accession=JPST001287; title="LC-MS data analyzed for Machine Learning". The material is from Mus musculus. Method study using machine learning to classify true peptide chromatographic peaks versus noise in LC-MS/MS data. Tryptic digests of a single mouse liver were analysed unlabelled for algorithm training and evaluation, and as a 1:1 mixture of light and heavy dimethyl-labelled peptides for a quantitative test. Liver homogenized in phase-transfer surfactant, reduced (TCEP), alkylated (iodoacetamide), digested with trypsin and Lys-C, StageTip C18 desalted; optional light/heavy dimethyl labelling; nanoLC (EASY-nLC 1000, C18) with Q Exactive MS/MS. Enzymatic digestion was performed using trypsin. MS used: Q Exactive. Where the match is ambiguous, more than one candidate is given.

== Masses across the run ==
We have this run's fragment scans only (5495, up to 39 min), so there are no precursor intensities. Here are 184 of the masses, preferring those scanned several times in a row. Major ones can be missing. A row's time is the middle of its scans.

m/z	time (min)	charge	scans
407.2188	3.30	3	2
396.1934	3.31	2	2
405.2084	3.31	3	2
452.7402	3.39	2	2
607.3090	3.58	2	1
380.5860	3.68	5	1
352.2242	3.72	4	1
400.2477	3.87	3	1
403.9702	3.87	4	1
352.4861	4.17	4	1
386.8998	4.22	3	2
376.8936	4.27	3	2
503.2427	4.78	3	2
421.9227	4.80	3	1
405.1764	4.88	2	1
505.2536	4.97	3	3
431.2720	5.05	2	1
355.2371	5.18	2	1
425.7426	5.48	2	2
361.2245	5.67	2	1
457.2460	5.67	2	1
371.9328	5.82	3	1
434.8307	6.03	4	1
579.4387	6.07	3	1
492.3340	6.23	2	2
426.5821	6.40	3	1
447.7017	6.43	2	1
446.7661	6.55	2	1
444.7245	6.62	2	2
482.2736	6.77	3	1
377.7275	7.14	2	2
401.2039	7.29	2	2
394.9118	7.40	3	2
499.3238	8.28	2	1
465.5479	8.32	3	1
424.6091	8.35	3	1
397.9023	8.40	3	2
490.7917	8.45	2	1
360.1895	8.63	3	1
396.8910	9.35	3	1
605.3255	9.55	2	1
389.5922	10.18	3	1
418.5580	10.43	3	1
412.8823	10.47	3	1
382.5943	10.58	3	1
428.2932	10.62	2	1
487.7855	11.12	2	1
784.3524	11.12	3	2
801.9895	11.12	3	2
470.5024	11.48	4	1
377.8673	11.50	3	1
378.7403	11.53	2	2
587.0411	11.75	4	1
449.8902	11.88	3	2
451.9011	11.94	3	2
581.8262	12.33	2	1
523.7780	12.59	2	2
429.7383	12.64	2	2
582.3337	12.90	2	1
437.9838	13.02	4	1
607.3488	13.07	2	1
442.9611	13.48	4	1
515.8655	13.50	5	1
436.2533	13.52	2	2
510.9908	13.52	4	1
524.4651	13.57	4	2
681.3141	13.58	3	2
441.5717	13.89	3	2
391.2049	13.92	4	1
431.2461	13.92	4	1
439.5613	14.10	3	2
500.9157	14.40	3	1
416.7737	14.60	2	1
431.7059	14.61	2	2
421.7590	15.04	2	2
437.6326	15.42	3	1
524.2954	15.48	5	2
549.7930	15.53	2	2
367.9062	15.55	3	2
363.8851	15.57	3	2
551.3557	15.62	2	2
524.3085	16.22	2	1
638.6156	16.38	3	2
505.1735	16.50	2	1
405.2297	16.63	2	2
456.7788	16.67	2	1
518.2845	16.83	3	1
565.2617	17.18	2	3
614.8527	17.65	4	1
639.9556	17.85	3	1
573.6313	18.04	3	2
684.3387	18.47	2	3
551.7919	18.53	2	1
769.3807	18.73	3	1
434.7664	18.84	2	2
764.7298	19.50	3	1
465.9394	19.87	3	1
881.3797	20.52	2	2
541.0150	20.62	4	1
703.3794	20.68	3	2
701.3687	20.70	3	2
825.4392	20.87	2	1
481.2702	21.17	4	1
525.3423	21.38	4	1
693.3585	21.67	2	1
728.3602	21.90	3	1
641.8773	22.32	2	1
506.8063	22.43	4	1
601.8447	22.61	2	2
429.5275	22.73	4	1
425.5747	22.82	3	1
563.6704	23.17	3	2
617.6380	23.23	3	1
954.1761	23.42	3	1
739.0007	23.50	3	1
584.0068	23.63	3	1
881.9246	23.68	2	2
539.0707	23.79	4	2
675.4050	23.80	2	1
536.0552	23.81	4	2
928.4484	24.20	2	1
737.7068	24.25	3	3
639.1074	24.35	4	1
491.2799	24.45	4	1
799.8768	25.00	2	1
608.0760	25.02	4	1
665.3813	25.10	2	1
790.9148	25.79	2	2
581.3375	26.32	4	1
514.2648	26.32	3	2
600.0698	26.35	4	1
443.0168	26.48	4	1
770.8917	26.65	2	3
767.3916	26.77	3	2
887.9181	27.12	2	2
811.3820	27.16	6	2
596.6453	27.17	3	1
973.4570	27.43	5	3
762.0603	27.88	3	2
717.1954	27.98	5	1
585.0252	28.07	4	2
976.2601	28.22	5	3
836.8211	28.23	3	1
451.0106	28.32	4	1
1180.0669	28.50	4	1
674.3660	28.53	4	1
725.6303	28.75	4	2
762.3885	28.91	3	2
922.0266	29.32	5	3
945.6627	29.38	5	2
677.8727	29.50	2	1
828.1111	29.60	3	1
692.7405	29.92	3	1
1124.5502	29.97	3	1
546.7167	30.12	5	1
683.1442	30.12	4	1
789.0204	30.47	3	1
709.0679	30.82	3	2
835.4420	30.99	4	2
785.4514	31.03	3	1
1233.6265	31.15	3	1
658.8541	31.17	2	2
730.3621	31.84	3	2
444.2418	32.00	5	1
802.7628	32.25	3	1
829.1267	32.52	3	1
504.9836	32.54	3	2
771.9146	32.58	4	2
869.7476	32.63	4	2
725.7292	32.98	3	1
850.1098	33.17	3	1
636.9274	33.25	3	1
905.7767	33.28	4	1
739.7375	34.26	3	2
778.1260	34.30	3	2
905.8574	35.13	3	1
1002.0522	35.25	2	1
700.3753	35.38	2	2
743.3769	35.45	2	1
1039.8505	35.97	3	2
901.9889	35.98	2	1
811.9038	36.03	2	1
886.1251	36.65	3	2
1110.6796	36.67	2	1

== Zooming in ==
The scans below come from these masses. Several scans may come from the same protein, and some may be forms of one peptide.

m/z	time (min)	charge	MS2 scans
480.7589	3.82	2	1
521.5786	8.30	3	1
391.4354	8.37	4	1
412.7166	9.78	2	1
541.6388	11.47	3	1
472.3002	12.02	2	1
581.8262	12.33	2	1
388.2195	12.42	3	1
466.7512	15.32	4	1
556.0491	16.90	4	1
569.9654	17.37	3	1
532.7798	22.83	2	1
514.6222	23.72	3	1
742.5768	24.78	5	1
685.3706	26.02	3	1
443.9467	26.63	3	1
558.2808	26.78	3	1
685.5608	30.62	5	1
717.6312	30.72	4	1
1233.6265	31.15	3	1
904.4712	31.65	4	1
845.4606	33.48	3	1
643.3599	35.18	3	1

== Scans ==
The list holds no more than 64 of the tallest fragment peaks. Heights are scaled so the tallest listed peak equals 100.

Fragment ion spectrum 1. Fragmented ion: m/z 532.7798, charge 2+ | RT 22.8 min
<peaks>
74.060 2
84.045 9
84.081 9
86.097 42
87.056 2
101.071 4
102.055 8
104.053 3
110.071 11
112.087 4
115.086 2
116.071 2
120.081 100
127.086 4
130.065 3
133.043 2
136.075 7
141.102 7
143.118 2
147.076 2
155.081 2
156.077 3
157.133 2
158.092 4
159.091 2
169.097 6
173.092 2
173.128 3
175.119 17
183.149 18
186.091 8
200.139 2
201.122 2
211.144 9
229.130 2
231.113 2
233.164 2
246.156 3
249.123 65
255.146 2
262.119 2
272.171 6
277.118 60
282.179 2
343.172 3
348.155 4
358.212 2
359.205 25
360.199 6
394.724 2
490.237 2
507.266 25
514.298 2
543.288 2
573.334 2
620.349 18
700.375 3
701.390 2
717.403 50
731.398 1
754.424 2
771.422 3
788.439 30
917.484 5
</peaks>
Interpretation: FEAPLFNAR
Assignment confidence: 0.99
From: NADH-ubiquinone oxidoreductase 75 kDa subunit, mitochondrial (Ndufs1, Q91VD9)
Matched peaks: 84.045 immonium E-H2O | 86.097 immonium L/I | 87.056 immonium N | 102.055 immonium E | 112.087 immonium R-NH3 | 120.081 immonium F | 141.102 internal-AP-CO | 158.092 y1-NH3 | 169.097 internal-AP | 175.119 y1 | 183.149 internal-PL-CO | 211.144 internal-PL | 229.130 y2-NH3 | 246.156 y2 | 249.123 a2 | 262.119 internal-FN | 277.118 b2 | 282.179 internal-APL | 343.172 y3-NH3 | 348.155 b3 | 358.212 internal-PLF | 359.205 y6++ | 360.199 y3 | 394.724 y7++ | 490.237 y4-NH3 | 507.266 y4 | 543.288 internal-PLFNA | 620.349 y5 | 700.375 y6-NH3 | 717.403 y6 | 788.439 y7 | 917.484 y8

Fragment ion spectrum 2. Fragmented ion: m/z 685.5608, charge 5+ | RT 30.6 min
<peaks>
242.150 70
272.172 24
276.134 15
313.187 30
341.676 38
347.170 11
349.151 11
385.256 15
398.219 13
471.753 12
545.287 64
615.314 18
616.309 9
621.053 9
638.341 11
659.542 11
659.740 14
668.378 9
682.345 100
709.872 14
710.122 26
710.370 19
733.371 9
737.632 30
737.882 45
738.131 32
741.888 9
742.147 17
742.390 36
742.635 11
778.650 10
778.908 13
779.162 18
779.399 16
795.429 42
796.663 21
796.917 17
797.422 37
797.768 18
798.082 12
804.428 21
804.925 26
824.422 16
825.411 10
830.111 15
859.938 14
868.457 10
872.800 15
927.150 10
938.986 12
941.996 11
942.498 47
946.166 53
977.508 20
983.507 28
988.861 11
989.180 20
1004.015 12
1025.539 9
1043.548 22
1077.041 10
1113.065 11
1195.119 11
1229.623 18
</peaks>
Interpretation: LQAFQGYQVTMK[Dimethyl]TAK[Dimethyl]VAASDWTFLHC[Carbamidomethyl]LPR
Assignment confidence: 0.75
From: Ornithine transcarbamylase, mitochondrial (Otc, P11725), if the peptide is right
Matched peaks: 242.150 b2 | 272.172 y2 | 276.134 internal-FQ | 313.187 b3 | 341.676 y5++ | 347.170 internal-QAF | 349.151 internal-QGY | 385.256 y3 | 398.219 y6++ | 471.753 y7++ | 545.287 y4 | 615.314 y9++ | 682.345 y5 | 795.429 y6 | 830.111 y21+++ | 872.800 y22+++ | 927.150 y23+++ | 942.498 y7 | 946.166 y24+++ | 1025.539 y8-H2O | 1043.548 y8 | 1229.623 y9

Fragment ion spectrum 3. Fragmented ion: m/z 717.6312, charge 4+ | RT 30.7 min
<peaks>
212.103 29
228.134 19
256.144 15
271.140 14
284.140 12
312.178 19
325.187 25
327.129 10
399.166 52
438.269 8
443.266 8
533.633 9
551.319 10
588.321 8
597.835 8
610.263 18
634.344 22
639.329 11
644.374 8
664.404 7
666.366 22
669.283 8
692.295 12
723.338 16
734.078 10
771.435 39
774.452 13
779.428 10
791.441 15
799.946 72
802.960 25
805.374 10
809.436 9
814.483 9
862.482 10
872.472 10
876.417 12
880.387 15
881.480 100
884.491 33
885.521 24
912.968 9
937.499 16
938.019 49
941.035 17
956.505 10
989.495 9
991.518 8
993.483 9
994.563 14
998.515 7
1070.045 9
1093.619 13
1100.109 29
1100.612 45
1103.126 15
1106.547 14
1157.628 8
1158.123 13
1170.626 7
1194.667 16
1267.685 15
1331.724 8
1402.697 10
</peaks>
Interpretation: VGNPWDPNILYGPLHTK[Dimethyl]QAVSMFVR
Assignment confidence: 0.90
From: Alpha-aminoadipic semialdehyde dehydrogenase (Aldh7a1, Q9DBF1)
Matched peaks: 212.103 internal-NP | 228.134 internal-NI | 256.144 internal-PW-CO | 271.140 b3 | 284.140 internal-PW | 325.187 internal-PNI | 327.129 internal-DPN | 399.166 internal-PWD | 438.269 internal-PNIL | 533.633 y14+++ | 597.835 y10++ | 610.263 internal-PWDPN | 639.329 y5 | 666.366 y11++ | 771.435 y13++ | 799.946 y14++ | 809.436 y7 | 872.472 y15-H2O++ | 880.387 b8 | 881.480 y15++ | 937.499 y8 | 938.019 y16++ | 956.505 parent+++ | 993.483 b9 | 994.563 y17++ | 1093.619 y9 | 1100.109 y19++ | 1100.612 y19++ 13C | 1157.628 y20++ | 1158.123 y20++ 13C | 1194.667 y10 | 1331.724 y11

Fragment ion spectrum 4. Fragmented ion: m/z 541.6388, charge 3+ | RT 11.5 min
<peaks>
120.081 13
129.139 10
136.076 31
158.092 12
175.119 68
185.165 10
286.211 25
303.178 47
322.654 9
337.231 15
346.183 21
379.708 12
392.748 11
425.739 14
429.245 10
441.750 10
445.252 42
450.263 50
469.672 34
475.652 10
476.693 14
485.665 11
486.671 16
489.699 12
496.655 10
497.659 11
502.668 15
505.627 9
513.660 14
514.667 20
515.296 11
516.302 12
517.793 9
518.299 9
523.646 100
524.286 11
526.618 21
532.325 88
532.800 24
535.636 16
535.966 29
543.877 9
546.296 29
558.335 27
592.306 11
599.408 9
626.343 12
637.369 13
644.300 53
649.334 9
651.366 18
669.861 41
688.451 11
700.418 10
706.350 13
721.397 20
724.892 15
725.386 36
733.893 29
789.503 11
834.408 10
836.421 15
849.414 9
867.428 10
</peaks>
Interpretation: K[Dimethyl]QSGYGGQTK[Dimethyl]PIFR
Assignment confidence: 0.80
Other possibilities: [Dimethyl]-KQSGYGGQTK[Dimethyl]PIFR, probability 0.10
Too few site-determining ions to place the modification firmly.
From: Large ribosomal subunit protein eL42 (Rpl36a, P83882)
Matched peaks (top candidate): 120.081 immonium F | 129.139 a1 | 136.076 immonium Y | 158.092 y1-NH3 | 175.119 y1 | 429.245 b4 | 515.296 y4-NH3 | 516.302 y9++ | 532.325 y4 | 535.636 parent-H2O+++ | 535.966 parent-NH3+++ | 546.296 b10++ | 592.306 b5 | 626.343 y11++ | 649.334 b6 | 651.366 b12++ | 669.861 y12++ | 688.451 y5 | 706.350 b7 | 724.892 b13++ | 725.386 y13-NH3++ | 733.893 y13++ | 789.503 y6 | 834.408 b8

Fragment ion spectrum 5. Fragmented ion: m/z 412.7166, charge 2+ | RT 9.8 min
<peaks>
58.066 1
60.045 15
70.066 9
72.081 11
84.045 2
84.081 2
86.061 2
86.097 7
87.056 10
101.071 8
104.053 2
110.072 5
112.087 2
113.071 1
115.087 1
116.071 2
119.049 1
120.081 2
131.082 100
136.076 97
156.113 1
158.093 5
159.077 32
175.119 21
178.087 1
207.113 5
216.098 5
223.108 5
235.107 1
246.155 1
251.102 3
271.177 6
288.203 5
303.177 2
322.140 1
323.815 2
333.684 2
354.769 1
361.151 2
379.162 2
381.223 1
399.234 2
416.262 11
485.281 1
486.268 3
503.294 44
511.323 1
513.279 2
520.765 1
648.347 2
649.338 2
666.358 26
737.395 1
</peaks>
Interpretation: SAYSQIR
Assignment confidence: 0.99
From: Alpha-aminoadipic semialdehyde dehydrogenase (Aldh7a1, Q9DBF1)
Matched peaks: 60.045 a1 | 84.045 immonium Q-NH3 | 86.097 immonium L/I | 101.071 immonium Q | 112.087 immonium R-NH3 | 131.082 a2 | 136.076 immonium Y | 158.093 y1-NH3 | 159.077 b2 | 175.119 y1 | 207.113 internal-AY-CO | 216.098 internal-SQ | 223.108 internal-YS-CO | 235.107 internal-AY | 251.102 internal-YS | 271.177 y2-NH3 | 288.203 y2 | 322.140 b3 | 333.684 y5++ | 361.151 internal-YSQ-H2O | 379.162 internal-YSQ | 399.234 y3-NH3 | 416.262 y3 | 485.281 y4-H2O | 486.268 y4-NH3 | 503.294 y4 | 648.347 y5-H2O | 666.358 y5 | 737.395 y6

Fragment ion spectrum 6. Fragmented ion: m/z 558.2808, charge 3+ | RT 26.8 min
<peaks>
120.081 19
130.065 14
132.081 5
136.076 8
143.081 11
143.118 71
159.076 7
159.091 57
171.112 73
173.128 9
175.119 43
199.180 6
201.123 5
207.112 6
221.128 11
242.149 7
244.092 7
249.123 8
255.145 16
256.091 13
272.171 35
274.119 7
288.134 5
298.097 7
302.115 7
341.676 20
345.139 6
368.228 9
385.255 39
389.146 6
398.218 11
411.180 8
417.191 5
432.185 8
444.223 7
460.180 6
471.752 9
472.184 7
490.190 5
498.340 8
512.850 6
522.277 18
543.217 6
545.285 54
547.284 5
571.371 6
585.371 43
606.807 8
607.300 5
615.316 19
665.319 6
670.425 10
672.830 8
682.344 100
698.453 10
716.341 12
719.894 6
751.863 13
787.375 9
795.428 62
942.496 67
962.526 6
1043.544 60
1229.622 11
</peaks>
Interpretation: VAASDWTFLHC[Carbamidomethyl]LPR
Assignment confidence: 0.99
From: Ornithine transcarbamylase, mitochondrial (Otc, P11725)
Matched peaks: 120.081 immonium F | 143.081 internal-AA | 143.118 a2 | 159.076 internal-AS | 159.091 immonium W | 171.112 b2 | 175.119 y1 | 221.128 internal-TF-CO | 242.149 b3 | 249.123 internal-TF | 255.145 y2-NH3 | 272.171 y2 | 274.119 internal-C[Carbamidomethyl]L | 288.134 internal-WT | 298.097 internal-HC[Carbamidomethyl] | 302.115 internal-DW | 341.676 y5++ | 345.139 internal-AASD | 368.228 y3-NH3 | 385.255 y3 | 389.146 internal-SDW | 398.218 y6++ | 411.180 internal-LHC[Carbamidomethyl] | 460.180 internal-ASDW | 471.752 y7++ | 490.190 internal-SDWT | 522.277 y8++ | 545.285 y4 | 606.807 y9-NH3++ | 615.316 y9++ | 665.319 y5-NH3 | 672.830 y10++ | 682.344 y5 | 716.341 y11++ | 751.863 y12++ | 787.375 y13++ | 795.428 y6 | 942.496 y7 | 1043.544 y8 | 1229.622 y9

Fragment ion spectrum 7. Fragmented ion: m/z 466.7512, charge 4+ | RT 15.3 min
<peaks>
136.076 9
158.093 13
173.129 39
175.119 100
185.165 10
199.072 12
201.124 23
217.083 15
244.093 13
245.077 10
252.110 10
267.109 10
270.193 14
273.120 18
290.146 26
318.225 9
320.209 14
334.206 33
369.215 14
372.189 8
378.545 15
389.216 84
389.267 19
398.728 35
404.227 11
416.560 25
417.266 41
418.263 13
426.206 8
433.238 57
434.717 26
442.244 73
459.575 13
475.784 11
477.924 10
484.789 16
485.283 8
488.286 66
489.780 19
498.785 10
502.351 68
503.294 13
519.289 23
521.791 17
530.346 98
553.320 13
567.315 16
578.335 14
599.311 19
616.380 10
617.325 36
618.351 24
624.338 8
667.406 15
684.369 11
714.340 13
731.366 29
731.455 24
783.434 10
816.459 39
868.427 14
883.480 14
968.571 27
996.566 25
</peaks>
Interpretation: RLFLHESIHNEVVDR
Assignment confidence: 0.99
From: Alpha-aminoadipic semialdehyde dehydrogenase (Aldh7a1, Q9DBF1)
Matched peaks: 158.093 y1-NH3 | 173.129 internal-SI-CO | 175.119 y1 | 199.072 internal-ES-H2O | 201.124 internal-SI | 217.083 internal-ES | 244.093 internal-NE | 252.110 internal-HN | 267.109 internal-HE | 270.193 b2 | 273.120 y2-NH3 | 290.146 y2 | 334.206 b5++ | 372.189 y3-NH3 | 378.545 b9+++ | 389.216 y3 | 389.267 a3 | 398.728 b6++ | 416.560 b10+++ | 417.266 b3 | 426.206 y7-NH3++ | 433.238 b7-H2O++ | 434.717 y7++ | 442.244 b7++ | 459.575 b11+++ | 488.286 y4 | 489.780 b8-H2O++ | 498.785 b8++ | 502.351 a4 | 530.346 b4 | 567.315 b9++ | 599.311 y5-H2O | 617.325 y5 | 624.338 b10++ | 667.406 b5 | 714.340 y6-NH3 | 731.366 y6 | 868.427 y7 | 883.480 b7 | 968.571 a8 | 996.566 b8

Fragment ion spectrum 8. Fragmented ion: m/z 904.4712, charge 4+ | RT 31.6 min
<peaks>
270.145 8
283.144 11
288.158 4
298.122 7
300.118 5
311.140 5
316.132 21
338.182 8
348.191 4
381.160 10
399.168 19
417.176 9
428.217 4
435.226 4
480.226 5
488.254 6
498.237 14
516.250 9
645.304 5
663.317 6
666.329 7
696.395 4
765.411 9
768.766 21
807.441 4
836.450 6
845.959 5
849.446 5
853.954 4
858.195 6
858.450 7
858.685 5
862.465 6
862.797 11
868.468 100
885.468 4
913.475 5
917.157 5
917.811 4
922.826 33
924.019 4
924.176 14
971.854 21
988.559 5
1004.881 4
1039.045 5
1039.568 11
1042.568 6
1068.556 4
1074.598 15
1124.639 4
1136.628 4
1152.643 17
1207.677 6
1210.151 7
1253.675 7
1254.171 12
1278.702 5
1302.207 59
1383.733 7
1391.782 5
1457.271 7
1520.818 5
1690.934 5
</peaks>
Interpretation: SVPMSTVFYPSDGVATEK[Dimethyl]AVELAANTK[Dimethyl]GIC[Carbamidomethyl]FIR
Assignment confidence: 0.85
From: Transketolase (Tkt, P40142)
Matched peaks: 270.145 internal-STV-H2O | 283.144 internal-FY-CO | 288.158 internal-STV | 298.122 internal-PMS-H2O | 300.118 internal-PSD | 311.140 internal-FY | 316.132 internal-PMS | 348.191 internal-TVF | 435.226 internal-STVF | 516.250 internal-PMSTV | 663.317 internal-PMSTVF | 696.395 y12++ | 765.411 y6 | 768.766 y21+++ | 845.959 y15++ | 868.468 y24+++ | 922.826 y25+++ | 971.854 y26+++ | 988.559 y17++ | 1004.881 y27+++ | 1074.598 y19++ | 1136.628 y9 | 1152.643 y21++ | 1207.677 y10 | 1210.151 y22++ | 1253.675 y23++ | 1254.171 y23++ 13C | 1278.702 y11 | 1302.207 y24++ | 1383.733 y25++ | 1391.782 y12 | 1457.271 y26++ | 1520.818 y13 | 1690.934 y15

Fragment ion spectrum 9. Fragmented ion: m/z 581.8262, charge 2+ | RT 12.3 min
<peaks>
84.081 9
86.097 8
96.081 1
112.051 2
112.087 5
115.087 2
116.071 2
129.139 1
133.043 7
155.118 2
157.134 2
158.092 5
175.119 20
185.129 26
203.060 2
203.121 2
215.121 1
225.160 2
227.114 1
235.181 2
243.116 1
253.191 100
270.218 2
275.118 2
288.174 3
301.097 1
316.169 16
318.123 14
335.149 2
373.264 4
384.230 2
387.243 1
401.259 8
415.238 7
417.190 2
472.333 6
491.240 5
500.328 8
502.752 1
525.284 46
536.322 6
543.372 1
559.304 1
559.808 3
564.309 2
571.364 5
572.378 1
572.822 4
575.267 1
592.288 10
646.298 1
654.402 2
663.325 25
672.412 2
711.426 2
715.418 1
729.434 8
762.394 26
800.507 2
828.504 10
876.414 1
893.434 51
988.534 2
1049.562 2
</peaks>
Interpretation: IK[Dimethyl]MVATGVC[Carbamidomethyl]R
Assignment confidence: 0.90
From: Alcohol dehydrogenase 1 (Adh1, P00329)
Matched peaks: 86.097 immonium L/I | 112.087 immonium R-NH3 | 133.043 immonium C(cam) | 158.092 y1-NH3 | 175.119 y1 | 253.191 b2-NH3 | 270.218 b2 | 288.174 internal-K[Dimethyl]M | 318.123 y2-NH3 | 335.149 y2 | 373.264 a3 | 384.230 b3-NH3 | 387.243 internal-K[Dimethyl]MV | 401.259 b3 | 417.190 y3-NH3 | 472.333 a4 | 491.240 y4 | 500.328 b4 | 525.284 y9++ | 543.372 a5 | 571.364 b5 | 572.822 parent-H2O++ | 575.267 y5-NH3 | 592.288 y5 | 646.298 y6-NH3 | 654.402 b6-H2O | 663.325 y6 | 672.412 b6 | 711.426 b7-H2O | 729.434 b7 | 762.394 y7 | 800.507 a8 | 828.504 b8 | 876.414 y8-NH3 | 893.434 y8 | 988.534 b9 | 1049.562 y9

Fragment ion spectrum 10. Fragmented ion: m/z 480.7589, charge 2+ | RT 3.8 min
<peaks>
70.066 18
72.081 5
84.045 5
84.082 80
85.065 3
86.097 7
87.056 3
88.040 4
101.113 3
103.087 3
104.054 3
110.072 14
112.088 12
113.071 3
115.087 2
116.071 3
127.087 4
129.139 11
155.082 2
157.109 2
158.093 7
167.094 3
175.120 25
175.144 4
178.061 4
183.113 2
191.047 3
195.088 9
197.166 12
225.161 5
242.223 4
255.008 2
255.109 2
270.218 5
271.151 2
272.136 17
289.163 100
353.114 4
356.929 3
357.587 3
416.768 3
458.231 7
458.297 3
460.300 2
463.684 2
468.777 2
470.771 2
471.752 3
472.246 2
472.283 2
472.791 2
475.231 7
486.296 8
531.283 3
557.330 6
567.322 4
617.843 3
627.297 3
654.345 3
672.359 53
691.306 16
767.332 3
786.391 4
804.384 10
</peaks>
Interpretation: [Dimethyl]-KLSEADNR
Assignment confidence: 0.85
From: Translocon-associated protein subunit gamma (Ssr3, Q9DCF9)
Matched peaks: 84.045 immonium E-H2O | 84.082 immonium K-NH3 | 86.097 immonium L/I | 87.056 immonium N | 88.040 immonium D | 112.088 immonium R-NH3 | 129.139 a1 | 157.109 y1-H2O | 158.093 y1-NH3 | 175.120 y1 | 242.223 a2 | 270.218 b2 | 271.151 y2-H2O | 272.136 y2-NH3 | 289.163 y2 | 458.297 a4 | 471.752 parent-H2O++ | 472.246 parent-NH3++ | 475.231 y4 | 486.296 b4 | 557.330 b5 | 654.345 b6-H2O | 672.359 b6 | 691.306 y6 | 786.391 b7 | 804.384 y7

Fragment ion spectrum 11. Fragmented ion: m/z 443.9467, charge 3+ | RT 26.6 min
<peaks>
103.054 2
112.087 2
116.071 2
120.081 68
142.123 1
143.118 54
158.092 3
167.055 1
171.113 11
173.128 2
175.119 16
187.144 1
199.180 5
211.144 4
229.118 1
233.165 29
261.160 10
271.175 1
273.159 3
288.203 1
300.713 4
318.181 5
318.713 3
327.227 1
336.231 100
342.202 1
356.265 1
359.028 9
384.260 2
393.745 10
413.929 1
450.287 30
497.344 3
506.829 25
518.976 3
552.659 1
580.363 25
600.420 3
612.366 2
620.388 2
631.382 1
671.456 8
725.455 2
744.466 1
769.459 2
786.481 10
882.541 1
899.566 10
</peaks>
Interpretation: GLFIIDAK[Dimethyl]GVLR
Assignment confidence: 0.85
From: Peroxiredoxin-2 (Prdx2, Q61171)
Matched peaks: 112.087 immonium R-NH3 | 120.081 immonium F | 143.118 a2 | 158.092 y1-NH3 | 171.113 b2 | 175.119 y1 | 229.118 internal-ID | 233.165 internal-LF-CO | 261.160 internal-LF | 271.175 y2-NH3 | 288.203 y2 | 300.713 y5++ | 318.181 b3 | 336.231 y6++ | 342.202 internal-IID | 384.260 internal-AK[Dimethyl]GV | 393.745 y7++ | 450.287 y8++ | 506.829 y9++ | 580.363 y10++ | 600.420 y5 | 671.456 y6 | 769.459 y7-NH3 | 786.481 y7 | 882.541 y8-NH3 | 899.566 y8

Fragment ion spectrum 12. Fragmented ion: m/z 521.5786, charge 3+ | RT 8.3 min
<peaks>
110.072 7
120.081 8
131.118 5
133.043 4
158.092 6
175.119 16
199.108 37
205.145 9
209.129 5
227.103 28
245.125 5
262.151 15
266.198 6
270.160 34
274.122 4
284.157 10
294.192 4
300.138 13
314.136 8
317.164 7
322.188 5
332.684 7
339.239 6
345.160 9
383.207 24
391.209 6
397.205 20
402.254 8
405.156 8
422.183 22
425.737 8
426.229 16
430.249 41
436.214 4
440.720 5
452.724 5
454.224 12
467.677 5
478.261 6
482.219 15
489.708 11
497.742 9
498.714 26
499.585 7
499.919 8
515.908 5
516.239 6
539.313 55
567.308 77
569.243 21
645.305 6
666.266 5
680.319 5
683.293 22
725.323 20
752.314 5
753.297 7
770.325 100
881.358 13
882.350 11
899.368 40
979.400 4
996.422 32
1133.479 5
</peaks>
Interpretation: IC[Carbamidomethyl]K[Dimethyl]HPESNFC[Carbamidomethyl]SR
Assignment confidence: 0.90
From: Alcohol dehydrogenase 1 (Adh1, P00329)
Matched peaks: 110.072 immonium H | 120.081 immonium F | 133.043 immonium C(cam) | 158.092 y1-NH3 | 175.119 y1 | 199.108 internal-PE-CO | 227.103 internal-PE | 245.125 y2-NH3 | 262.151 y2 | 266.198 internal-K[Dimethyl]H-CO | 274.122 b2 | 284.157 b4++ | 294.192 internal-K[Dimethyl]H | 314.136 internal-PES | 317.164 internal-C[Carbamidomethyl]K[Dimethyl] | 332.684 b5++ | 397.205 b6++ | 402.254 a3 | 405.156 y3-NH3 | 422.183 y3 | 430.249 b3 | 440.720 b7++ | 454.224 internal-C[Carbamidomethyl]K[Dimethyl]H | 489.708 y8-H2O++ | 497.742 b8++ | 498.714 y8++ | 515.908 parent-NH3+++ | 516.239 parent-NH3+++ 13C | 539.313 a4 | 567.308 b4 | 645.305 y10++ | 666.266 y5-NH3 | 683.293 y5 | 725.323 y11++ | 752.314 y6-H2O | 753.297 y6-NH3 | 770.325 y6 | 881.358 y7-H2O | 899.368 y7 | 979.400 y8-NH3 | 996.422 y8 | 1133.479 y9

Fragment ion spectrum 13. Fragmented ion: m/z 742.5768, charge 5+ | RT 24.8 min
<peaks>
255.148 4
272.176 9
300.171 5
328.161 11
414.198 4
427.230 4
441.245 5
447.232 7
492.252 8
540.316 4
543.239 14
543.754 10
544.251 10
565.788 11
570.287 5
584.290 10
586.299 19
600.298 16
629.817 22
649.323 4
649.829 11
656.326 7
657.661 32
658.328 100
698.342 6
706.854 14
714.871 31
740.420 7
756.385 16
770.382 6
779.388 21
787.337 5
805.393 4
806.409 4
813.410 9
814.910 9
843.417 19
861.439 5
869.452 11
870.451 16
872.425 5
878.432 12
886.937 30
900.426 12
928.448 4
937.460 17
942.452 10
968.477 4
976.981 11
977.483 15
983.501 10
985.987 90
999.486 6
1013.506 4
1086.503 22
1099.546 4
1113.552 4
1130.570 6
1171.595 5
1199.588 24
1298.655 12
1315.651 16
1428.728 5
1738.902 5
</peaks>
Interpretation: WLGPK[Dimethyl]GSDC[Carbamidomethyl]GIVNVNIPTSGAEIGGAFGGEK[Dimethyl]HTGGGR
Assignment confidence: 0.80
From: Alpha-aminoadipic semialdehyde dehydrogenase (Aldh7a1, Q9DBF1), if the peptide is right
Matched peaks: 272.176 a2 | 300.171 b2 | 328.161 internal-NVN | 414.198 internal-PTSGA | 427.230 internal-VNVN | 441.245 internal-NVNI | 447.232 y5 | 492.252 y10++ | 543.239 internal-PTSGAE | 543.754 b10++ | 544.251 b10++ 13C | 565.788 y11++ | 584.290 y6 | 600.298 b11++ | 629.817 y13++ | 649.323 y14-H2O++ | 649.829 b12++ | 657.661 y21+++ | 658.328 y14++ | 698.342 b13-NH3++ | 706.854 b13++ | 714.871 y15++ | 740.420 y7 | 756.385 b14++ | 770.382 y16-H2O++ | 779.388 y16++ | 813.410 b15++ | 814.910 y17++ | 843.417 y18++ | 861.439 b16-NH3++ | 869.452 b8 | 886.937 y19++ | 928.448 y20-H2O++ | 937.460 y20++ | 976.981 y21-H2O++ | 977.483 y21-H2O++ 13C | 983.501 y10 | 985.987 y21++ | 1086.503 b10 | 1099.546 y23++ | 1113.552 y11-NH3 | 1130.570 y11 | 1171.595 a11 | 1199.588 b11 | 1298.655 b12 | 1315.651 y14 | 1428.728 y15 | 1738.902 b16

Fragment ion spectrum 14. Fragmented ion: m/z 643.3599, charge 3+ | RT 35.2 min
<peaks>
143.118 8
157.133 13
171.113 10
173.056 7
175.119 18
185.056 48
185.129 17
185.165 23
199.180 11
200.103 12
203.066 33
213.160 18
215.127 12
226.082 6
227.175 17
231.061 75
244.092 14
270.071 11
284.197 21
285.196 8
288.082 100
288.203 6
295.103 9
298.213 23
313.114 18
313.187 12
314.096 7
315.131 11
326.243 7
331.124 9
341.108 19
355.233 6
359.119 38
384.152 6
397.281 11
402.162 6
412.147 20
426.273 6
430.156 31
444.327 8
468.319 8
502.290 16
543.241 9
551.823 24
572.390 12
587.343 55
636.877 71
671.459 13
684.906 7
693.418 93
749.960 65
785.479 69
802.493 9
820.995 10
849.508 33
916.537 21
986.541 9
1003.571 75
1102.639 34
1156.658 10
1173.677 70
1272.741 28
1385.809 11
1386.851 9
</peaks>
Interpretation: DDGAAILVAVSNMVQK[Dimethyl]IR
Assignment confidence: 0.90
From: NADH-ubiquinone oxidoreductase 75 kDa subunit, mitochondrial (Ndufs1, Q91VD9)
Matched peaks: 143.118 internal-VA-CO | 157.133 internal-AI-CO | 171.113 internal-VA | 173.056 internal-DG | 175.119 y1 | 185.129 internal-AI | 185.165 internal-LV-CO | 199.180 internal-IL-CO | 200.103 internal-GAA | 203.066 a2 | 213.160 internal-LV | 227.175 internal-IL | 231.061 b2 | 244.092 internal-DGA | 270.071 b3-H2O | 284.197 internal-LVA | 288.082 b3 | 288.203 y2 | 298.213 internal-AIL | 313.187 internal-GAAI | 315.131 internal-DGAA | 326.243 internal-ILV | 331.124 a4 | 341.108 b4-H2O | 359.119 b4 | 397.281 internal-AILV | 402.162 a5 | 412.147 b5-H2O | 430.156 b5 | 444.327 y3 | 502.290 y8++ | 543.241 b6 | 551.823 y9++ | 572.390 y4 | 587.343 y10++ | 636.877 y11++ | 671.459 y5 | 684.906 y12-NH3++ | 693.418 y12++ | 749.960 y13++ | 785.479 y14++ | 802.493 y6 | 820.995 y15++ | 849.508 y16++ | 916.537 y7 | 986.541 y8-NH3 | 1003.571 y8 | 1102.639 y9 | 1156.658 y10-NH3 | 1173.677 y10 | 1272.741 y11

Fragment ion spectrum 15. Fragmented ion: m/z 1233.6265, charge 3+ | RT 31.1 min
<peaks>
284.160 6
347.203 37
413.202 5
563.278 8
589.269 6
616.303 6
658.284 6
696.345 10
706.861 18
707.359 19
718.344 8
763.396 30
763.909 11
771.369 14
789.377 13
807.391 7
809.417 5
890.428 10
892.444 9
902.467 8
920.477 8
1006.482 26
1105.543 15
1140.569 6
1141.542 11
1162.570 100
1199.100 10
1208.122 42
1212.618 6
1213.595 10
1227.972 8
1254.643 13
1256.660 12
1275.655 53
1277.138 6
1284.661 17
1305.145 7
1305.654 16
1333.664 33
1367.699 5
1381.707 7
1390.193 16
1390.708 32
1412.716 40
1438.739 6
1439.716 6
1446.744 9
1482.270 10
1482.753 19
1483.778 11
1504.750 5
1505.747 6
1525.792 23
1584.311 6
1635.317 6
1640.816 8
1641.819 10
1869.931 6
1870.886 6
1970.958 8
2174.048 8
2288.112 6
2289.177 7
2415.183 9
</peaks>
Interpretation: LSTETGFALLGGHPSFLTTQDIHLGVNESLTDTAR
Assignment confidence: 0.99
From: Ornithine transcarbamylase, mitochondrial (Otc, P11725)
Matched peaks: 284.160 b3-H2O | 347.203 y3 | 413.202 b4-H2O | 563.278 y5 | 706.861 y13++ | 707.359 y13++ 13C | 718.344 b7-H2O | 763.396 y7 | 789.377 b8-H2O | 807.391 b8 | 892.444 y8 | 902.467 b9-H2O | 920.477 b9 | 1006.482 y9 | 1105.543 y10 | 1162.570 y11 | 1199.100 y22-H2O++ | 1208.122 y22++ | 1212.618 b23++ | 1227.972 parent-NH3+++ | 1256.660 a13 | 1275.655 y12 | 1284.661 b13 | 1305.145 y24++ | 1305.654 y24++ 13C | 1333.664 y25++ | 1381.707 b14 | 1390.193 y26++ | 1412.716 y13 | 1446.744 y27++ | 1482.270 y28++ | 1525.792 y14 | 1584.311 y30++ | 1640.816 y15 | 1641.819 y15 13C | 1869.931 y17 | 1970.958 y18 | 2174.048 b21 | 2415.183 y22

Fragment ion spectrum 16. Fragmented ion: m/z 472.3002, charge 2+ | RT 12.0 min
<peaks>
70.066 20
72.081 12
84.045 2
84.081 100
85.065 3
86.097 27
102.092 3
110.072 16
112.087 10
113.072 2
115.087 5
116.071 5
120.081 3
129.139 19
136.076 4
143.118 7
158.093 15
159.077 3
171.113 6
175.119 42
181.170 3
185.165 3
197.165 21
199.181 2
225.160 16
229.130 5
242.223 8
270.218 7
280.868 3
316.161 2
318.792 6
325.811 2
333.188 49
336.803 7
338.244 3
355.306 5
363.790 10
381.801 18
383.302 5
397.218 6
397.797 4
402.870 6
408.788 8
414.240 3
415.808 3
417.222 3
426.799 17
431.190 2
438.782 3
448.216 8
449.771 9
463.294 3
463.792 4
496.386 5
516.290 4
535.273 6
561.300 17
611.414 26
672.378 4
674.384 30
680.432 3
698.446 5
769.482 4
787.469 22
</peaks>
Interpretation: [Dimethyl]-KLILDSAR
Assignment confidence: 0.85
From: Transketolase (Tkt, P40142)
Matched peaks: 84.081 immonium K-NH3 | 86.097 immonium L/I | 112.087 immonium R-NH3 | 129.139 a1 | 158.093 y1-NH3 | 159.077 internal-SA | 175.119 y1 | 229.130 y2-NH3 | 242.223 a2 | 270.218 b2 | 316.161 y3-NH3 | 333.188 y3 | 355.306 a3 | 383.302 b3 | 431.190 y4-NH3 | 448.216 y4 | 463.294 parent-H2O++ | 463.792 parent-NH3++ | 496.386 b4 | 561.300 y5 | 611.414 b5 | 674.384 y6 | 680.432 b6-H2O | 698.446 b6 | 769.482 b7 | 787.469 y7

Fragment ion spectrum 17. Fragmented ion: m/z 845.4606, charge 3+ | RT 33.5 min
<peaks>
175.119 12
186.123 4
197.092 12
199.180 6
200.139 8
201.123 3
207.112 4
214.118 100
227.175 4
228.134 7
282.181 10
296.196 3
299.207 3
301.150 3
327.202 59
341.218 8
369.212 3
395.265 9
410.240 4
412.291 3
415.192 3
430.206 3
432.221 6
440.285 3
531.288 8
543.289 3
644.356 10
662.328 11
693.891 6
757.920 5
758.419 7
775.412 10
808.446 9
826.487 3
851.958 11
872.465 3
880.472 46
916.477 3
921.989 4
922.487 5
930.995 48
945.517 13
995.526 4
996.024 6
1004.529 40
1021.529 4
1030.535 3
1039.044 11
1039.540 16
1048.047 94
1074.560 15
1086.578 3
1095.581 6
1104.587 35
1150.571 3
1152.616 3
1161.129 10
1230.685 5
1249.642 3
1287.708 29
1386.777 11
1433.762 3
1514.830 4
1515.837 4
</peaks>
Interpretation: VNLLSFTGSTQVGK[Dimethyl]EVALMVQER
Assignment confidence: 0.90
From: Alpha-aminoadipic semialdehyde dehydrogenase (Aldh7a1, Q9DBF1)
Matched peaks: 175.119 y1 | 186.123 a2 | 197.092 b2-NH3 | 199.180 internal-LL-CO | 200.139 internal-NL-CO | 201.123 internal-LS | 214.118 b2 | 227.175 internal-LL | 228.134 internal-NL | 299.207 a3 | 327.202 b3 | 341.218 internal-NLL | 412.291 a4 | 415.192 y3-NH3 | 432.221 y3 | 440.285 b4 | 531.288 y4 | 644.356 y11++ | 662.328 y5 | 693.891 y12++ | 757.920 y13++ | 758.419 y13++ 13C | 775.412 y6 | 808.446 y14++ | 851.958 y15++ | 921.989 y17-H2O++ | 922.487 y17-NH3++ | 930.995 y17++ | 945.517 y8 | 995.526 y18-H2O++ | 996.024 y18-NH3++ | 1004.529 y18++ | 1039.044 y19-H2O++ | 1039.540 y19-NH3++ | 1048.047 y19++ | 1074.560 y9 | 1095.581 y20-H2O++ | 1104.587 y20++ | 1152.616 y21-NH3++ | 1161.129 y21++ | 1230.685 y10 | 1287.708 y11 | 1386.777 y12 | 1514.830 y13 | 1515.837 y13 13C

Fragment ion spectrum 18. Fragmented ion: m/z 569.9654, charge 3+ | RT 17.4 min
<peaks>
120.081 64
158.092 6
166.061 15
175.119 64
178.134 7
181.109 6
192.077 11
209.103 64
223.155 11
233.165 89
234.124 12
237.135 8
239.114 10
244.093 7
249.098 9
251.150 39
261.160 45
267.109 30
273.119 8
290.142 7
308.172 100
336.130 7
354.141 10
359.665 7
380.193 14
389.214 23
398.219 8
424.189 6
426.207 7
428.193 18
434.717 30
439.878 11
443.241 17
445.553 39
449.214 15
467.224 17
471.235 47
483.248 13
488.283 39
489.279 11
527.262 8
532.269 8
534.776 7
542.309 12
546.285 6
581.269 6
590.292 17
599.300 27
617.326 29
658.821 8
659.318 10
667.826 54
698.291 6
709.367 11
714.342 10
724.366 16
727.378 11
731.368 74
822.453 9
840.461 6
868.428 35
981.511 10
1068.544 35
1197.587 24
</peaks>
Compared with scan 7, the neutral mass is about 156.10 Da lighter. Shared peaks include that scan's y1, y2, y3, y4, y5, y6, y7 and y7++. Moved by the same mass, divided by the ion's charge: scan 7's b3 to 261.160 (b2 here), b7 to 727.378 (b6 here), b8 to 840.461 (b7 here), b10++ to 546.285 (b9++ here).
Interpretation: LFLHESIHNEVVDR
Assignment confidence: 0.99
From: Alpha-aminoadipic semialdehyde dehydrogenase (Aldh7a1, Q9DBF1)
Matched peaks: 120.081 immonium F | 158.092 y1-NH3 | 175.119 y1 | 223.155 internal-LH-CO | 233.165 a2 | 239.114 internal-HE-CO | 244.093 internal-NE | 249.098 internal-HE-H2O | 251.150 internal-LH | 261.160 b2 | 267.109 internal-HE | 273.119 y2-NH3 | 290.142 y2 | 336.130 internal-HES-H2O | 354.141 internal-HES | 380.193 internal-LHE | 389.214 y3 | 398.219 internal-FLH | 426.207 y7-NH3++ | 434.717 y7++ | 445.553 y11+++ | 467.224 internal-LHES | 483.248 y12+++ | 488.283 y4 | 527.262 internal-FLHE | 532.269 y13+++ | 534.776 y9++ | 546.285 b9++ | 590.292 y10-H2O++ | 599.300 y10++ | 617.326 y5 | 658.821 y11-H2O++ | 659.318 y11-NH3++ | 667.826 y11++ | 709.367 b6-H2O | 714.342 y6-NH3 | 724.366 y12++ | 727.378 b6 | 731.368 y6 | 822.453 b7-H2O | 840.461 b7 | 868.428 y7 | 981.511 y8 | 1068.544 y9 | 1197.587 y10

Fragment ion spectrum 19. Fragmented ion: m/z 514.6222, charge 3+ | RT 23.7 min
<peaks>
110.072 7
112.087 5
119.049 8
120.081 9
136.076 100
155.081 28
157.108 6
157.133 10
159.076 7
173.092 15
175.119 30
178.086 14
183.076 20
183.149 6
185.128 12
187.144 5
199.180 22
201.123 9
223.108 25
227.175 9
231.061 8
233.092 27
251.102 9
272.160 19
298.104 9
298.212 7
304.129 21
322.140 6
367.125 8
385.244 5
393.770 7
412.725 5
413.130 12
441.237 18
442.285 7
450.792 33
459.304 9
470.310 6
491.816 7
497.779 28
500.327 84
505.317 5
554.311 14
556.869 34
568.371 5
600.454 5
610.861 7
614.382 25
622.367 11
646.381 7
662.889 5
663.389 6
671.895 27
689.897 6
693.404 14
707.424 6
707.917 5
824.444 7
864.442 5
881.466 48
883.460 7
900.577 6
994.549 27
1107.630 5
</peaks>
Interpretation: YSALIIGMAYGAK[Dimethyl]R
Assignment confidence: 0.85
From: ATP synthase F(0) complex subunit e, mitochondrial (Atp5me, Q06185)
Matched peaks: 112.087 immonium R-NH3 | 136.076 immonium Y | 157.108 y1-H2O | 157.133 internal-AL-CO | 159.076 internal-SA | 175.119 y1 | 185.128 internal-AL | 199.180 internal-LI-CO | 223.108 a2 | 227.175 internal-LI | 233.092 b2-H2O | 251.102 b2 | 272.160 internal-SAL | 298.212 internal-ALI | 304.129 b3-H2O | 322.140 b3 | 385.244 internal-SALI | 412.725 y7++ | 441.237 y8++ | 459.304 y4 | 497.779 y9++ | 610.861 y11++ | 622.367 y5 | 646.381 y12++ | 689.897 y13++ | 693.404 y6 | 824.444 y7 | 864.442 y8-NH3 | 881.466 y8 | 994.549 y9 | 1107.630 y10

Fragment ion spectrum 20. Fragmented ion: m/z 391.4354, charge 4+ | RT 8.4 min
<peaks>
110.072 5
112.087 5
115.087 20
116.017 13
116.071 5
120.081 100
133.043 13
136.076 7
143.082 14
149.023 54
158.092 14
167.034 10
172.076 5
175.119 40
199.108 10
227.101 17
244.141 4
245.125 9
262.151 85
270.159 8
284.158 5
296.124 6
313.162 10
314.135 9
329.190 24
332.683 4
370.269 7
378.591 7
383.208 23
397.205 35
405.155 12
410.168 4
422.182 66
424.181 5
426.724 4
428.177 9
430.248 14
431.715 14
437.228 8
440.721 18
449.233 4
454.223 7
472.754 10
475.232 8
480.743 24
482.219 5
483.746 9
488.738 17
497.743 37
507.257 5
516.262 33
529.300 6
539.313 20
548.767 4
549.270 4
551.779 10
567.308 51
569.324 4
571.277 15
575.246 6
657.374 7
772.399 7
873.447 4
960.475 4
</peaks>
Same neutral mass as scan 12, at another charge and at about the same time. Recurring here: that scan's b4++, b5++, b6++, b7++, b8++, y1, y2 and y3.
Interpretation: IC[Carbamidomethyl]K[Dimethyl]HPESNFC[Carbamidomethyl]SR
Assignment confidence: 0.85
From: Alcohol dehydrogenase 1 (Adh1, P00329)
Matched peaks: 110.072 immonium H | 112.087 immonium R-NH3 | 120.081 immonium F | 133.043 immonium C(cam) | 158.092 y1-NH3 | 175.119 y1 | 199.108 internal-PE-CO | 227.101 internal-PE | 244.141 y2-H2O | 245.125 y2-NH3 | 262.151 y2 | 284.158 b4++ | 296.124 internal-PES-H2O | 314.135 internal-PES | 332.683 b5++ | 397.205 b6++ | 405.155 y3-NH3 | 422.182 y3 | 428.177 internal-PESN | 430.248 b3 | 431.715 b7-H2O++ | 440.721 b7++ | 454.223 internal-C[Carbamidomethyl]K[Dimethyl]H | 488.738 b8-H2O++ | 497.743 b8++ | 539.313 a4 | 567.308 b4 | 571.277 b9++ | 575.246 internal-PESNF

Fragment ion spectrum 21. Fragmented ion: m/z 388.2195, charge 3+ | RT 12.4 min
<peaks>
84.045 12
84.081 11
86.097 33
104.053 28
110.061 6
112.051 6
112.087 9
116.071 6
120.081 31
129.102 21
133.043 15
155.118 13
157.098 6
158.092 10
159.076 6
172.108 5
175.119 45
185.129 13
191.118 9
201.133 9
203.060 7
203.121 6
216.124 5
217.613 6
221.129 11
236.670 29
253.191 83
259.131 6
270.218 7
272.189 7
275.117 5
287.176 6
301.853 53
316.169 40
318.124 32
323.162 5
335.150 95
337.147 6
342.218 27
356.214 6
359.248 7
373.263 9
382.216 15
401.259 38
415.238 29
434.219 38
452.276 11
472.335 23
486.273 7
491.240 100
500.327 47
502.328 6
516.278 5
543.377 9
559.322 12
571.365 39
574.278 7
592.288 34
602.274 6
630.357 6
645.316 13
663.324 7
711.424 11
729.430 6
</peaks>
Same neutral mass as scan 9, at another charge and at about the same time. The peaks in common include that scan's b4, b5, b7, y1, y2, y4, y5 and y6.
Interpretation: IK[Dimethyl]MVATGVC[Carbamidomethyl]R
Assignment confidence: 0.90
From: Alcohol dehydrogenase 1 (Adh1, P00329)
Matched peaks: 86.097 immonium L/I | 104.053 immonium M | 112.087 immonium R-NH3 | 129.102 internal-GV-CO | 133.043 immonium C(cam) | 157.098 internal-GV | 158.092 y1-NH3 | 159.076 internal-TG | 175.119 y1 | 201.133 b3++ | 217.613 y3++ | 253.191 b2-NH3 | 270.218 b2 | 318.124 y2-NH3 | 323.162 y6-H2O++ | 335.150 y2 | 356.214 b7-H2O++ | 373.263 a3 | 382.216 parent-H2O+++ | 401.259 b3 | 434.219 y3 | 472.335 a4 | 491.240 y4 | 500.327 b4 | 516.278 y9-H2O++ | 571.365 b5 | 574.278 y5-H2O | 592.288 y5 | 645.316 y6-H2O | 663.324 y6 | 711.424 b7-H2O | 729.430 b7

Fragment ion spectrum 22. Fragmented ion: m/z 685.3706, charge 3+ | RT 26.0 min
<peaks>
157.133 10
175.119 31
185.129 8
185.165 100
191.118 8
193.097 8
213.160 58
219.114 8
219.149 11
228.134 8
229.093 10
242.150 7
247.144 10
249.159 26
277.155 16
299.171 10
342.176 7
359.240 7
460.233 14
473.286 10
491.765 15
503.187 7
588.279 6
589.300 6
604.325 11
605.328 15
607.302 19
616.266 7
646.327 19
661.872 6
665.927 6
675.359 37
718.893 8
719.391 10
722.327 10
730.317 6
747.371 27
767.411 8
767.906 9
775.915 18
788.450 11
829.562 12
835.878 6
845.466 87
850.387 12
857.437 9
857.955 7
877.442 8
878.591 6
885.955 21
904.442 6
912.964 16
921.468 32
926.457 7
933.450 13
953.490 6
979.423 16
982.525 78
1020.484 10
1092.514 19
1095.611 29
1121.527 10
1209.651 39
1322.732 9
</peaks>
Interpretation: VLAGYNNLNLHGIAMNAIR
Assignment confidence: 0.99
From: Peroxisomal acyl-coenzyme A oxidase 2 (Acox2, Q9QXD1)
Matched peaks: 157.133 internal-LA-CO | 175.119 y1 | 185.129 internal-LA | 185.165 a2 | 213.160 b2 | 228.134 internal-NL | 229.093 internal-NN | 242.150 internal-LAG | 299.171 internal-NAI | 342.176 internal-NNL | 359.240 y3 | 473.286 y4 | 491.765 y9++ | 604.325 y5 | 605.328 b11++ | 661.872 y12++ | 675.359 y6 | 718.893 y13++ | 719.391 y13++ 13C | 767.411 y14-NH3++ | 767.906 y14-NH3++ 13C | 775.915 y14++ | 788.450 y7 | 857.437 y15++ | 877.442 y16-NH3++ | 885.955 y16++ | 912.964 y17-NH3++ | 921.468 y17++ | 982.525 y9 | 1095.611 y10 | 1209.651 b11 | 1322.732 y12

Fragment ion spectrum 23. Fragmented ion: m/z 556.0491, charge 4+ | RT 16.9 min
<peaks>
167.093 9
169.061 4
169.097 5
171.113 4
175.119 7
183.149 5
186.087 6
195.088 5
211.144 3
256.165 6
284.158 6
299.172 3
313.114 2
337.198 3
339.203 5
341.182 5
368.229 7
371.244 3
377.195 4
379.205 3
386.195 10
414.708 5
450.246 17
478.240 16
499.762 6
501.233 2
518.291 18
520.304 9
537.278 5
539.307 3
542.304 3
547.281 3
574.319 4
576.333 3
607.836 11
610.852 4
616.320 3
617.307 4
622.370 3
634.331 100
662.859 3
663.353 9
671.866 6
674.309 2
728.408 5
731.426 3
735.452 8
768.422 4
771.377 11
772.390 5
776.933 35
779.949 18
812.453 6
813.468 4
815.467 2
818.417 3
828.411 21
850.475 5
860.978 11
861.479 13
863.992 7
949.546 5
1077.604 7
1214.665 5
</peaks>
Interpretation: LGQSDPAPLQHQVDIYQK[Dimethyl]R
Assignment confidence: 0.85
From: Transketolase (Tkt, P40142)
Matched peaks: 171.113 b2 | 175.119 y1 | 299.172 b3 | 339.203 internal-PLQ | 368.229 y5++ | 501.233 b5 | 518.291 y12+++ | 539.307 y8++ | 574.319 y14+++ | 607.836 y9++ | 622.370 y4 | 662.859 y10-H2O++ | 663.353 y10-NH3++ | 671.866 y10++ | 728.408 y11++ | 735.452 y5 | 768.422 y12-NH3++ | 776.933 y12++ | 812.453 y13++ | 850.475 y6 | 860.978 y14++ | 861.479 y14++ 13C | 949.546 y7 | 1077.604 y8 | 1214.665 y9

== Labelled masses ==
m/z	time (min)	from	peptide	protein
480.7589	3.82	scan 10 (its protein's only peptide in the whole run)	[Dimethyl]-KLSEADNR	Ssr3 (rests on one peptide)
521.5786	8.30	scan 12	IC[Carbamidomethyl]K[Dimethyl]HPESNFC[Carbamidomethyl]SR	Adh1
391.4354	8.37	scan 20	IC[Carbamidomethyl]K[Dimethyl]HPESNFC[Carbamidomethyl]SR	Adh1
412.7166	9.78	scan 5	SAYSQIR	Aldh7a1
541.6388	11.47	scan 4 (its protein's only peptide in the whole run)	K[Dimethyl]QSGYGGQTK[Dimethyl]PIFR (site uncertain)	Rpl36a (rests on one peptide)
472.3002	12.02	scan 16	[Dimethyl]-KLILDSAR	Tkt
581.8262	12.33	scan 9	IK[Dimethyl]MVATGVC[Carbamidomethyl]R	Adh1
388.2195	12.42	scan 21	IK[Dimethyl]MVATGVC[Carbamidomethyl]R	Adh1
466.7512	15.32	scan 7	RLFLHESIHNEVVDR	Aldh7a1
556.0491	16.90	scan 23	LGQSDPAPLQHQVDIYQK[Dimethyl]R	Tkt
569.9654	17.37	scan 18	LFLHESIHNEVVDR	Aldh7a1
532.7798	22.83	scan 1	FEAPLFNAR	Ndufs1
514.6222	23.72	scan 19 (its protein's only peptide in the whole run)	YSALIIGMAYGAK[Dimethyl]R	Atp5me (rests on one peptide)
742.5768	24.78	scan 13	WLGPK[Dimethyl]GSDC[Carbamidomethyl]GIVNVNIPTSGAEIGGAFGGEK[Dimethyl]HTGGGR (uncertain)	Aldh7a1, if the peptide is right
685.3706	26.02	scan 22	VLAGYNNLNLHGIAMNAIR	Acox2
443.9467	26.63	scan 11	GLFIIDAK[Dimethyl]GVLR	Prdx2
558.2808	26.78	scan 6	VAASDWTFLHC[Carbamidomethyl]LPR	Otc
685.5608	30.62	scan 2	LQAFQGYQVTMK[Dimethyl]TAK[Dimethyl]VAASDWTFLHC[Carbamidomethyl]LPR (uncertain)	Otc, if the peptide is right
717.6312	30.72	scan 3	VGNPWDPNILYGPLHTK[Dimethyl]QAVSMFVR	Aldh7a1
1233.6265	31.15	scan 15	LSTETGFALLGGHPSFLTTQDIHLGVNESLTDTAR	Otc
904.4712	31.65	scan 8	SVPMSTVFYPSDGVATEK[Dimethyl]AVELAANTK[Dimethyl]GIC[Carbamidomethyl]FIR	Tkt
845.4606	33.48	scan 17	VNLLSFTGSTQVGK[Dimethyl]EVALMVQER	Aldh7a1
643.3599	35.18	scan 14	DDGAAILVAVSNMVQK[Dimethyl]IR	Ndufs1

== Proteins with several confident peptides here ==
- Scans 1 and 14: 2 peptides of NADH-ubiquinone oxidoreductase 75 kDa subunit, mitochondrial (Ndufs1, Q91VD9). These scans cover residues 409-417 and 484-501 of its 727 residues.
- Scans 3, 5, 7, 17 and 18: 5 peptides of Alpha-aminoadipic semialdehyde dehydrogenase (Aldh7a1, Q9DBF1). These scans cover residues 267-289, 335-349 and 352-383 of its 539 residues. Scan 13 may belong here too.
- Scans 6 and 15: 2 peptides of Ornithine transcarbamylase, mitochondrial (Otc, P11725). These scans cover residues 95-129 and 293-306 of its 354 residues. Scan 2 may belong here too.
- Scans 8, 16 and 23: 3 peptides of Transketolase (Tkt, P40142). These scans cover residues 187-205, 439-471 and 543-550 of its 623 residues.
- Scans 9, 12, 20 and 21: 2 peptides of Alcohol dehydrogenase 1 (Adh1, P00329). These scans cover residues 39-48 and 103-114 of its 375 residues.